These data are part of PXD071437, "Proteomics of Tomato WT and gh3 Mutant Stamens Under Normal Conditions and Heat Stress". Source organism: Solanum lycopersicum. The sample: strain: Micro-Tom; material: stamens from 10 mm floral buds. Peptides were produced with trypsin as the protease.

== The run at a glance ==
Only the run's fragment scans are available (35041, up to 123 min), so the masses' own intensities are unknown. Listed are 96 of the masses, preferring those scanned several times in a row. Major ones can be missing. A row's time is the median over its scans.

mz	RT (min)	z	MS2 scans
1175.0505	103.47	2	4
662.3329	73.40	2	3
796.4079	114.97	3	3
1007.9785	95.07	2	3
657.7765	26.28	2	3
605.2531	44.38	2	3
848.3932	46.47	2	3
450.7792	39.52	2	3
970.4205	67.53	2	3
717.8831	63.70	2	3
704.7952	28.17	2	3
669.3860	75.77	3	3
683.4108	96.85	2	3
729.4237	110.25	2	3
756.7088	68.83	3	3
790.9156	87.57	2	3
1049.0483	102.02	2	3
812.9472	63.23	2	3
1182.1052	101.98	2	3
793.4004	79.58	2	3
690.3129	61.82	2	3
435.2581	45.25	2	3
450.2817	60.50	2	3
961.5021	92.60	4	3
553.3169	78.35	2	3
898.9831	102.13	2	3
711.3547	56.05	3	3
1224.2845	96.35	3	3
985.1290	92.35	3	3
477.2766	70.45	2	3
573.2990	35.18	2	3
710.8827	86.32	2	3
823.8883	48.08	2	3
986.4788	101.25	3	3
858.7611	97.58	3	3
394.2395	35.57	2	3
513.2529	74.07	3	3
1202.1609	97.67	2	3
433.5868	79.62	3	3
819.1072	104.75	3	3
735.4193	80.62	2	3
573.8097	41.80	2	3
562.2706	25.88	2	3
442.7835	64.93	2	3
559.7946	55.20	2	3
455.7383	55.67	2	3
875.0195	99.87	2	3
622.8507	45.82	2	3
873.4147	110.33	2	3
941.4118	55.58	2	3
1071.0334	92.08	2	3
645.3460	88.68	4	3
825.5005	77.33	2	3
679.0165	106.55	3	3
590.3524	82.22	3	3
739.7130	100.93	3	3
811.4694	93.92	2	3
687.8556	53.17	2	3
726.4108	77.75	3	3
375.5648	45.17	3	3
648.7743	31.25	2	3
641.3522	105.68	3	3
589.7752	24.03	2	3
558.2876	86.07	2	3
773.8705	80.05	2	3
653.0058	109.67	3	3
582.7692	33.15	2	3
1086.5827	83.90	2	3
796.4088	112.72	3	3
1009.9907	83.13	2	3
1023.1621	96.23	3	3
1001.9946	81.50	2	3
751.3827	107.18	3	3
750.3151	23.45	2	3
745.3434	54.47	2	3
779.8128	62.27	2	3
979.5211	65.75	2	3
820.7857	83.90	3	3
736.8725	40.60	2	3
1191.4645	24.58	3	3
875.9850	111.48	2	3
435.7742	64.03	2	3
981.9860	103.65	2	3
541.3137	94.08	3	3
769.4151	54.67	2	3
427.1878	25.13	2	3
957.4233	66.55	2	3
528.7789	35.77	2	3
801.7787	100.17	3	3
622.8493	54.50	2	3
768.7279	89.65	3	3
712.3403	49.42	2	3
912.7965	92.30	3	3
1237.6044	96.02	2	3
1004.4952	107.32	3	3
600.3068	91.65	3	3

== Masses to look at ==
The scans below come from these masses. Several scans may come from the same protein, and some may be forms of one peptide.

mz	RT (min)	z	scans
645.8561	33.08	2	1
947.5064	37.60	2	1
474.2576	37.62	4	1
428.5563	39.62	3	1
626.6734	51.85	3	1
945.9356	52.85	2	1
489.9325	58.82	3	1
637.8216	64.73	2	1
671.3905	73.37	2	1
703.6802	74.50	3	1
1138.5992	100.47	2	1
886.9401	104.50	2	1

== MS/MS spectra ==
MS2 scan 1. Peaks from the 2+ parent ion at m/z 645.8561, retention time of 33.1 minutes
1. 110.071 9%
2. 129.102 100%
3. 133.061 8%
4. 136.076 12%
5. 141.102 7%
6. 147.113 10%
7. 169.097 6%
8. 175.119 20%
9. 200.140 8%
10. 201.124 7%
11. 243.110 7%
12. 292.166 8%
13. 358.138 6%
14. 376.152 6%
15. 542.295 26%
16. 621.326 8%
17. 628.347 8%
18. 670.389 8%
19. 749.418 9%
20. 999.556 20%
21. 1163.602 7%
Assignment: KYTEVKPALQN
Chance of being right: 0.90
Alternative assignments: none close
From: 5-methyltetrahydropteroyltriglutamate--homocysteine S-methyltransferase (ER69, A0A3Q7ILD3)
Assignments:
- 133.061: y1
- 542.295: y5
- 670.389: y6
- 999.556: y9
- 292.166: b2
- 621.326: b5
- 749.418: b6
- 243.110: y2-H2O
- 136.076: Y immonium

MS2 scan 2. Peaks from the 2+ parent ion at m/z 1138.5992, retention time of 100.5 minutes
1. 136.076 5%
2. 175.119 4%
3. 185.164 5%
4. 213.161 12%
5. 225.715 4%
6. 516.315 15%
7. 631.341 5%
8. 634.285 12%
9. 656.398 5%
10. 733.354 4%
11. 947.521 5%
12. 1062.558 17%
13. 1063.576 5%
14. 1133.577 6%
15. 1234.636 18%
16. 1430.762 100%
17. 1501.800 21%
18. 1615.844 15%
Assignment: IVLDGYNAPVTAGNFIDLVER
Chance of being right: 0.99
Alternative assignments: none close
From: peptidylprolyl isomerase (A0A3Q7FAE2)
Assignments:
- 175.119: y1
- 516.315: y4
- 631.341: y5
- 1062.558: y9
- 1234.636: y11
- 1430.762: y13
- 1501.800: y14
- 1615.844: y15
- 213.161: b2
- 185.164: a2
- 136.076: Y immonium

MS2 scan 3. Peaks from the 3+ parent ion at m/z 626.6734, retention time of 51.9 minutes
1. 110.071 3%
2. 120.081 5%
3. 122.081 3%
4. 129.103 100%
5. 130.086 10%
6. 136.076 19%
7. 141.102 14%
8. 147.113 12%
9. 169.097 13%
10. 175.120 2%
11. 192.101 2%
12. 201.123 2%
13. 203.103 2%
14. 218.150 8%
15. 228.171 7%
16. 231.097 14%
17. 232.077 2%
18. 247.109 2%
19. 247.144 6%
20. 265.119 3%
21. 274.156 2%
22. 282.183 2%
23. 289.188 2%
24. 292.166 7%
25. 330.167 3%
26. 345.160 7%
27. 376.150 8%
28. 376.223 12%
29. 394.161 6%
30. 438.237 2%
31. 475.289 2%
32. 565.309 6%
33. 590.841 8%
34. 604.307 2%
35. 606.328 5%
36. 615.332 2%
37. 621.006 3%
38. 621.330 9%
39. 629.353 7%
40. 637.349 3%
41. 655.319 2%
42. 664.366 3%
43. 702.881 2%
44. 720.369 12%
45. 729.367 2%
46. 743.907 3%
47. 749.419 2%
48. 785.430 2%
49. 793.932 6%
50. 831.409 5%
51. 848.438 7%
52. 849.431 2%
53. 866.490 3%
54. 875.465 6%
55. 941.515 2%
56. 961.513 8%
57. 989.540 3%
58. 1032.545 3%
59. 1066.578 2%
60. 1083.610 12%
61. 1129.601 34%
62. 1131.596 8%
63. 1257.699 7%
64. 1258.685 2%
Relative to scan 1, the neutral mass is about 587.30 Da heavier. Shared peaks include scan 1's b2, b5 and b6. Moved by the same mass: that scan's y1 to 720.369 (y7 here), y5 to 1129.601 (y11 here), y6 to 1257.699 (y12 here).
Assignment: KYTEVKPALQNMVSAAK
Chance of being right: 0.90
Alternative assignments: none close
From: 5-methyltetrahydropteroyltriglutamate--homocysteine S-methyltransferase (ER69, A0A3Q7ILD3)
Assignments:
- 147.113: y1
- 218.150: y2
- 289.188: y3
- 376.223: y4
- 475.289: y5
- 606.328: y6
- 720.369: y7
- 848.438: y8
- 961.513: y9
- 1032.545: y10
- 1129.601: y11
- 565.309: y11(2+)
- 1257.699: y12
- 629.353: y12(2+)
- 793.932: y15(2+)
- 875.465: y16(2+)
- 292.166: b2
- 621.330: b5
- 749.419: b6
- 129.103: y1-H2O
- 130.086: y1-NH3
- 201.123: y2-NH3
- 831.409: y8-NH3
- 274.156: b2-H2O
- 621.006: precursor-NH3(3+)
- 141.102: internal-PA-CO
- 169.097: internal-PA
- 203.103: internal-TE-CO
- 228.171: internal-VK
- 231.097: internal-TE
- 247.109: internal-YT-H2O
- 265.119: internal-YT
- 282.183: internal-PAL
- 330.167: internal-TEV
- 345.160: internal-NMV
- 376.150: internal-YTE-H2O
- 394.161: internal-YTE
- 655.319: internal-PALQNM
- 136.076: Y immonium

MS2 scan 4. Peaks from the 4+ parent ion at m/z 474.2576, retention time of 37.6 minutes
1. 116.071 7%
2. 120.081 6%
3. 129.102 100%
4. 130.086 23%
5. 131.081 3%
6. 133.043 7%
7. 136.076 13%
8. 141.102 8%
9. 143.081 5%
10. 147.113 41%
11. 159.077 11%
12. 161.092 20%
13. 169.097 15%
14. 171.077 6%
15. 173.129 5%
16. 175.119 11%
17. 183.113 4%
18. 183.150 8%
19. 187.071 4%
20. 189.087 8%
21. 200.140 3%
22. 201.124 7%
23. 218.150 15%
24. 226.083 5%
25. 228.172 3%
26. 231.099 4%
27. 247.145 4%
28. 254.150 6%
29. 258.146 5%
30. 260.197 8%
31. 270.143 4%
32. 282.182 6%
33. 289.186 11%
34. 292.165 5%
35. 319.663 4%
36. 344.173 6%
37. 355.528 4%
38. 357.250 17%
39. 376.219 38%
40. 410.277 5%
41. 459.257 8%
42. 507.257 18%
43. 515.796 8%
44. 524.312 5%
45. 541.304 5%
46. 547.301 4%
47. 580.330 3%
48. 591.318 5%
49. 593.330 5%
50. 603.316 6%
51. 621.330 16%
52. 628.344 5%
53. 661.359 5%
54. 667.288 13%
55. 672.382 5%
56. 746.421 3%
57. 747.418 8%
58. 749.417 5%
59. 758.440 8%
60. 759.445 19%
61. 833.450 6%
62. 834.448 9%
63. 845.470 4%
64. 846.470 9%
Against scan 3, this peptide measures about 16.00 Da heavier. Recurring here: that scan's b2, b5, b6, y1, y2, y3 and y4.
Assignment: KYTEVKPALQNM[Oxidation]VSAAK
Chance of being right: 0.99
Alternative assignments: none close
From: 5-methyltetrahydropteroyltriglutamate--homocysteine S-methyltransferase (ER69, A0A3Q7ILD3)
Assignments:
- 147.113: y1
- 218.150: y2
- 289.186: y3
- 376.219: y4
- 292.165: b2
- 621.330: b5
- 749.417: b6
- 846.470: b7
- 459.257: b8(2+)
- 515.796: b9(2+)
- 129.102: y1-H2O
- 130.086: y1-NH3
- 200.140: y2-H2O
- 201.124: y2-NH3
- 603.316: b5-H2O
- 628.344: b11-NH3(2+)
- 593.330: a5
- 258.146: internal-VSA
- 282.182: internal-PAL
- 410.277: internal-KPAL
- 136.076: Y immonium

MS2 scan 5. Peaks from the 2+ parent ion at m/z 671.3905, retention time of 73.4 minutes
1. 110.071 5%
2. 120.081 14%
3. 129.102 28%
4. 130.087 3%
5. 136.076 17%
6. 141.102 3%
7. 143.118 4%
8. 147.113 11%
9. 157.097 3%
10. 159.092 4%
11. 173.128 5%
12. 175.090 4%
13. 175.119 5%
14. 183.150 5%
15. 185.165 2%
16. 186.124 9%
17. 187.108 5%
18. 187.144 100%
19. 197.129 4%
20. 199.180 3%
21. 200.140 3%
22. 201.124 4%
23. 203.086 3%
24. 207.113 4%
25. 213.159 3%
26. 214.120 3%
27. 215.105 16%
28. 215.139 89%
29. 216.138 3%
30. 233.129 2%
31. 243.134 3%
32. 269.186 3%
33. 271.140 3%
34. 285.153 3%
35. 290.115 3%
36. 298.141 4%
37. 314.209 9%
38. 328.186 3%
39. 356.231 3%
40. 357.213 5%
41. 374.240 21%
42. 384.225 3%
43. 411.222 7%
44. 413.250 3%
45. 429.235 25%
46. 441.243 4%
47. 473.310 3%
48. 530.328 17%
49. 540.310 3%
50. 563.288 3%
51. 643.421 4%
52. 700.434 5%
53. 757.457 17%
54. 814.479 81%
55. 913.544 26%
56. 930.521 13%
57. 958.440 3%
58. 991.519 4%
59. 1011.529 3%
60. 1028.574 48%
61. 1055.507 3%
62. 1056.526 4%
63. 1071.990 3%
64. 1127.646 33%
Assignment: TLVDVGGGLGVNLK
Chance of being right: 0.99
Alternative assignments: none close
From: Cathecol O-methyltransferase 1 (CTOMT1, A0A3Q7I9E2)
Assignments:
- 147.113: y1
- 374.240: y3
- 473.310: y4
- 530.328: y5
- 643.421: y6
- 700.434: y7
- 757.457: y8
- 814.479: y9
- 913.544: y10
- 1028.574: y11
- 1127.646: y12
- 215.139: b2
- 314.209: b3
- 429.235: b4
- 129.102: y1-H2O
- 130.087: y1-NH3
- 356.231: y3-H2O
- 357.213: y3-NH3
- 197.129: b2-H2O
- 411.222: b4-H2O
- 187.144: a2
- 157.097: internal-VG
- 185.165: internal-LV-CO
- 186.124: internal-VN-CO
- 213.159: internal-LV
- 214.120: internal-VN
- 271.140: internal-GVN
- 285.153: internal-GGGL
- 328.186: internal-LVD
- 384.225: internal-LGVN

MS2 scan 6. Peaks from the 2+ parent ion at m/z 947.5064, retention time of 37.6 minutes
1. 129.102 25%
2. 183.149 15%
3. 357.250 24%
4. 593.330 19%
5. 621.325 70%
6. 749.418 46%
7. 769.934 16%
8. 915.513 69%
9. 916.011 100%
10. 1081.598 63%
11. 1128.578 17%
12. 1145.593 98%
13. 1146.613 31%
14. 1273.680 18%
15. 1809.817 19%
Relative to scan 3, the neutral mass is about 16.00 Da heavier. Shared peaks include that scan's b5 and b6. Moved by the same mass: that scan's y11 to 1145.593, y12 to 1273.680.
Assignment: KYTEVKPALQNM[Oxidation]VSAAK
Chance of being right: 0.60
Alternative assignments: none close
From: 5-methyltetrahydropteroyltriglutamate--homocysteine S-methyltransferase (ER69, A0A3Q7ILD3), if the peptide is right
Assignments:
- 1145.593: y11
- 1273.680: y12
- 621.325: b5
- 749.418: b6
- 129.102: y1-H2O
- 1081.598: y11-CH4SO
- 1128.578: y11-NH3
- 593.330: a5
- 915.513: precursor-CH4SO(2+)
- 916.011: precursor-CH4SO(2+) isotope

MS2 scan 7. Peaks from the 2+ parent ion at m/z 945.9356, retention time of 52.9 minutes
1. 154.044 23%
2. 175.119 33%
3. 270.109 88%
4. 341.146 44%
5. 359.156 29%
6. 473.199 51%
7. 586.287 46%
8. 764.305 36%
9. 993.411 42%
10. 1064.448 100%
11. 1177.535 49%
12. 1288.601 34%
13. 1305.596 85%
Assignment: [Acetyl]-GSTANIQLATQSEDEER
Chance of being right: 0.99
Alternative assignments: none close
From: Cathecol O-methyltransferase 1 (CTOMT1, A0A3Q7I9E2)
Assignments:
- 175.119: y1
- 764.305: y6
- 993.411: y8
- 1064.448: y9
- 1177.535: y10
- 1305.596: y11
- 359.156: b4
- 473.199: b5
- 586.287: b6
- 270.109: b3-H2O
- 341.146: b4-H2O

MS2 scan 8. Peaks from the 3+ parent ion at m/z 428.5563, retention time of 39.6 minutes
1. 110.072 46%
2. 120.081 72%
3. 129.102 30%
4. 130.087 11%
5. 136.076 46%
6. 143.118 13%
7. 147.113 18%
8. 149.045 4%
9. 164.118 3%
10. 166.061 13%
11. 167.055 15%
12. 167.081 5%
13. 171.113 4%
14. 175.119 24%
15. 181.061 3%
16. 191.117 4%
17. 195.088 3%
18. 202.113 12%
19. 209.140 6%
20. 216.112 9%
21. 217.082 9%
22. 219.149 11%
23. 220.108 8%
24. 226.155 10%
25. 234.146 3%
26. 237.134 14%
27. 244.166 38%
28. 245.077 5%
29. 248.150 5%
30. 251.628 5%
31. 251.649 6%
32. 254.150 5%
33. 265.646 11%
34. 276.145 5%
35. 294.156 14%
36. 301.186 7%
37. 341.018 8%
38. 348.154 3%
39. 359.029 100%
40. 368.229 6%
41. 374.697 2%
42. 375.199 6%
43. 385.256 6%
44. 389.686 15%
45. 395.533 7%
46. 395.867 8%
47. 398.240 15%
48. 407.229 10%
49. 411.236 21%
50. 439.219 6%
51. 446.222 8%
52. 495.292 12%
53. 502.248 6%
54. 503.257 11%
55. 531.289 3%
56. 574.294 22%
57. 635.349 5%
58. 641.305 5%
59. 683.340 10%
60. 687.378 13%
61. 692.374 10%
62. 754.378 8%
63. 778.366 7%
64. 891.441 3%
Assignment: VHGVHAFEYPK
Chance of being right: 0.99
Alternative assignments: none close
From: Cathecol O-methyltransferase 1 (CTOMT1, A0A3Q7I9E2)
Assignments:
- 147.113: y1
- 244.166: y2
- 407.229: y3
- 683.340: y5
- 754.378: y6
- 891.441: y7
- 446.222: y7(2+)
- 395.533: y10(3+)
- 237.134: b2
- 294.156: b3
- 265.646: b5(2+)
- 374.697: b7(2+)
- 439.219: b8(2+)
- 129.102: y1-H2O
- 130.087: y1-NH3
- 226.155: y2-H2O
- 276.145: b3-H2O
- 209.140: a2
- 348.154: internal-AFE
- 110.072: H immonium
- 120.081: F immonium
- 136.076: Y immonium
- 395.867: y10(3+) isotope
Likely co-fragmented peptide: GLLAQAER (2+, m/z 429.25): b2 171.113, y1 175.119, y3 375.199, y4 503.257, y5 574.294, y6 687.378

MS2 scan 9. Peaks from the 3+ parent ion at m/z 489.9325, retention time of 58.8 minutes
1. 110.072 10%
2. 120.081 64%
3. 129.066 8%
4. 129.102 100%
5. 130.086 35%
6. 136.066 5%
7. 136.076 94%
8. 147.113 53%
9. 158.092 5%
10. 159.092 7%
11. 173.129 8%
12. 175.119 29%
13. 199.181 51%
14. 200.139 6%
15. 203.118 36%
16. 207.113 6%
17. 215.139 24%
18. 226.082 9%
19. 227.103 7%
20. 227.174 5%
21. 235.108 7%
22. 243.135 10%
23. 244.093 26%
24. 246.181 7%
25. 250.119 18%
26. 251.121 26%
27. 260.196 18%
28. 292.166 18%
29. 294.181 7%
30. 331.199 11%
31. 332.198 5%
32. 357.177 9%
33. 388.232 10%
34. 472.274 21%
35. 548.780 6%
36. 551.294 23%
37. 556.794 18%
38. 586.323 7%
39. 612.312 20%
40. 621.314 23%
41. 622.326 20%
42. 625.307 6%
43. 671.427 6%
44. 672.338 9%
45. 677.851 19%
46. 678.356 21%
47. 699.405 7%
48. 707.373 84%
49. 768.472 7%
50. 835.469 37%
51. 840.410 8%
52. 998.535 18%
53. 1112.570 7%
Assignment: ILENYKGFENLK
Chance of being right: 0.99
Alternative assignments: none close
From: Cathecol O-methyltransferase 1 (CTOMT1, A0A3Q7I9E2)
Assignments:
- 147.113: y1
- 260.196: y2
- 707.373: y6
- 835.469: y7
- 998.535: y8
- 1112.570: y9
- 556.794: y9(2+)
- 621.314: y10(2+)
- 677.851: y11(2+)
- 227.174: b2
- 129.102: y1-H2O
- 130.086: y1-NH3
- 612.312: y10-H2O(2+)
- 199.181: a2
- 215.139: internal-LE-CO
- 226.082: internal-EN-H2O
- 243.135: internal-LE
- 244.093: internal-EN
- 292.166: internal-YK
- 357.177: internal-LEN
- 120.081: F immonium
- 136.076: Y immonium
- 678.356: y11(2+) isotope

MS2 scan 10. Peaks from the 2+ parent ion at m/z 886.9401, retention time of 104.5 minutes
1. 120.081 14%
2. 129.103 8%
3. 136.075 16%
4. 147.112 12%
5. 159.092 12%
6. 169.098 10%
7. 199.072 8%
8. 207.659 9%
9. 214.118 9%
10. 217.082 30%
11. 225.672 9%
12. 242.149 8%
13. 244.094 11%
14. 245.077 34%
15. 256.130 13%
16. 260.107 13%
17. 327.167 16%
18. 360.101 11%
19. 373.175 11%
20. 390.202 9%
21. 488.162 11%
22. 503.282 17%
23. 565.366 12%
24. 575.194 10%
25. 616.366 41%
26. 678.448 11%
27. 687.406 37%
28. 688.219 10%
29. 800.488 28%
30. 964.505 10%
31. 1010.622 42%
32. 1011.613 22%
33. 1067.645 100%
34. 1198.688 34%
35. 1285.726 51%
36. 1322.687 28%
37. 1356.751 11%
Assignment: DEDGASMGPLLALLQDK
Chance of being right: 0.99
Alternative assignments: none close
From: Cathecol O-methyltransferase 1 (CTOMT1, A0A3Q7I9E2)
Assignments:
- 147.112: y1
- 390.202: y3
- 503.282: y4
- 616.366: y5
- 687.406: y6
- 800.488: y7
- 1010.622: y9
- 1067.645: y10
- 1198.688: y11
- 1285.726: y12
- 1356.751: y13
- 245.077: b2
- 360.101: b3
- 488.162: b5
- 575.194: b6
- 129.103: y1-H2O
- 373.175: y3-NH3
- 688.219: b7-H2O
- 217.082: a2
- 242.149: internal-LQ
- 244.094: internal-QD

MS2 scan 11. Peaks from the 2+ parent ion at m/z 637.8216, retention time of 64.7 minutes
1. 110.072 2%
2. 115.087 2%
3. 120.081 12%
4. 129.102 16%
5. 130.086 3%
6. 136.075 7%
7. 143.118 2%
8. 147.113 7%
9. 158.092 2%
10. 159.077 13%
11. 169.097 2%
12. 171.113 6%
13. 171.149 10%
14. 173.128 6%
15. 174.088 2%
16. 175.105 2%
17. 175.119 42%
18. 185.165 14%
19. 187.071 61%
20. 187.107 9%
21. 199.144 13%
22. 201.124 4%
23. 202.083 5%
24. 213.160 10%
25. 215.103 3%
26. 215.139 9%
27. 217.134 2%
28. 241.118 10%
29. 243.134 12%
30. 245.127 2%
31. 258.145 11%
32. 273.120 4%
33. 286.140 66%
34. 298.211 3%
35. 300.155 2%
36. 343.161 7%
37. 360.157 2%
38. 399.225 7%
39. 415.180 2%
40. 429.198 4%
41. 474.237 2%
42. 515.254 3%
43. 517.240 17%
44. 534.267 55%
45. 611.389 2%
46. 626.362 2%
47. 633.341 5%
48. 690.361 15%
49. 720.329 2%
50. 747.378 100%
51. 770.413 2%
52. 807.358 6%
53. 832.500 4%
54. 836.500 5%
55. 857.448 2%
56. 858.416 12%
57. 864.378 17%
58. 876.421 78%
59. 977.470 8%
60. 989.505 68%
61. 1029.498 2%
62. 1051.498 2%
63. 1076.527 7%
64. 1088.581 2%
Assignment: DAVLEGGVPFDR
Chance of being right: 0.99
Alternative assignments: none close
From: Cathecol O-methyltransferase 1 (CTOMT1, A0A3Q7I9E2)
Assignments:
- 175.119: y1
- 534.267: y4
- 633.341: y5
- 690.361: y6
- 747.378: y7
- 876.421: y8
- 989.505: y9
- 1088.581: y10
- 187.071: b2
- 286.140: b3
- 399.225: b4
- 158.092: y1-NH3
- 273.120: y2-NH3
- 517.240: y4-NH3
- 858.416: y8-H2O
- 159.077: a2
- 258.145: a3
- 143.118: internal-AV-CO
- 171.113: internal-AV
- 185.165: internal-VL-CO
- 213.160: internal-VL
- 215.139: internal-LE-CO
- 217.134: internal-PF-CO
- 243.134: internal-LE
- 245.127: internal-PF
- 300.155: internal-LEG
- 343.161: internal-EGGV
- 360.157: internal-PFD
- 120.081: F immonium

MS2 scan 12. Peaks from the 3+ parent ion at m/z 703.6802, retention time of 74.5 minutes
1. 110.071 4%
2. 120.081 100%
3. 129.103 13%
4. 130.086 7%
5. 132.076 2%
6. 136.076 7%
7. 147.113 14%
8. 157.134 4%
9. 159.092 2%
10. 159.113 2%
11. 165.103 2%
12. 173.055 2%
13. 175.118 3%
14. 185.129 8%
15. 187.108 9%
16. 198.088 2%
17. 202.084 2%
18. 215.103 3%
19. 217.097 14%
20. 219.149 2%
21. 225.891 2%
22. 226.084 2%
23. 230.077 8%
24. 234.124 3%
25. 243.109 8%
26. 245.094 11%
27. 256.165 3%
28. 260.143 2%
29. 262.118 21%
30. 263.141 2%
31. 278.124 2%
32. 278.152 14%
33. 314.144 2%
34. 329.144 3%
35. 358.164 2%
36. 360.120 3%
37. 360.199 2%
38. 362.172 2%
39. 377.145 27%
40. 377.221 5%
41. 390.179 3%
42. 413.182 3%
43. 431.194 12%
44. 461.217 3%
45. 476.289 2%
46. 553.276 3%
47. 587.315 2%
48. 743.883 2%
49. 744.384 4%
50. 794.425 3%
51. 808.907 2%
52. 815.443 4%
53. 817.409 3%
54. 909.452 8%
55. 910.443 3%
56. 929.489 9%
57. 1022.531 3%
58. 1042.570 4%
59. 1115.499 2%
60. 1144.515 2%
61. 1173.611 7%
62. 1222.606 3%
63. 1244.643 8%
Assignment: FNDVFNQAMINHTTVVMK
Chance of being right: 0.99
Alternative assignments: none close
From: Cathecol O-methyltransferase 1 (CTOMT1, A0A3Q7I9E2)
Assignments:
- 147.113: y1
- 278.152: y2
- 377.221: y3
- 476.289: y4
- 815.443: y7
- 929.489: y8
- 1042.570: y9
- 1173.611: y10
- 587.315: y10(2+)
- 1244.643: y11
- 743.883: y13(2+)
- 817.409: y14(2+)
- 262.118: b2
- 377.145: b3
- 129.103: y1-H2O
- 130.086: y1-NH3
- 260.143: y2-H2O
- 360.199: y3-NH3
- 808.907: y14-NH3(2+)
- 245.094: b2-NH3
- 360.120: b3-NH3
- 234.124: a2
- 187.108: internal-DV-CO
- 215.103: internal-DV
- 230.077: internal-ND
- 243.109: internal-NQ
- 314.144: internal-NQA
- 329.144: internal-NDV
- 362.172: internal-DVF
- 390.179: internal-FNQ
- 461.217: internal-FNQA
- 110.071: H immonium
- 120.081: F immonium
- 744.384: y13(2+) isotope

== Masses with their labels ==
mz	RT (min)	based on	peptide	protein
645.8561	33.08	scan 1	KYTEVKPALQN	ER69
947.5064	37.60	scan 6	KYTEVKPALQNM[Oxidation]VSAAK (uncertain)	ER69, if the peptide is right
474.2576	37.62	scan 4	KYTEVKPALQNM[Oxidation]VSAAK	ER69
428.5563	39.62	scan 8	VHGVHAFEYPK	CTOMT1
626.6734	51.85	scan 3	KYTEVKPALQNMVSAAK	ER69
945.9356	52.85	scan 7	[Acetyl]-GSTANIQLATQSEDEER	CTOMT1
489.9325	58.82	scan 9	ILENYKGFENLK	CTOMT1
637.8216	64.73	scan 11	DAVLEGGVPFDR	CTOMT1
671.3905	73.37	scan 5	TLVDVGGGLGVNLK	CTOMT1
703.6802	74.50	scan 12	FNDVFNQAMINHTTVVMK	CTOMT1
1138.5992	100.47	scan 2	IVLDGYNAPVTAGNFIDLVER	peptidylprolyl isomerase (A0A3Q7FAE2)
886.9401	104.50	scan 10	DEDGASMGPLLALLQDK	CTOMT1

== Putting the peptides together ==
- Scans 1, 3 and 4: 2 peptides of 5-methyltetrahydropteroyltriglutamate--homocysteine S-methyltransferase (ER69, A0A3Q7ILD3). These scans cover residues 739-755 of its 765 residues. Scan 6 may belong here too.
- Scans 5, 7, 8, 9, 10, 11 and 12: 7 peptides of Cathecol O-methyltransferase 1 (CTOMT1, A0A3Q7I9E2). These scans cover residues 2-18, 119-135, 146-168, 173-190 and 192-217 of its 373 residues.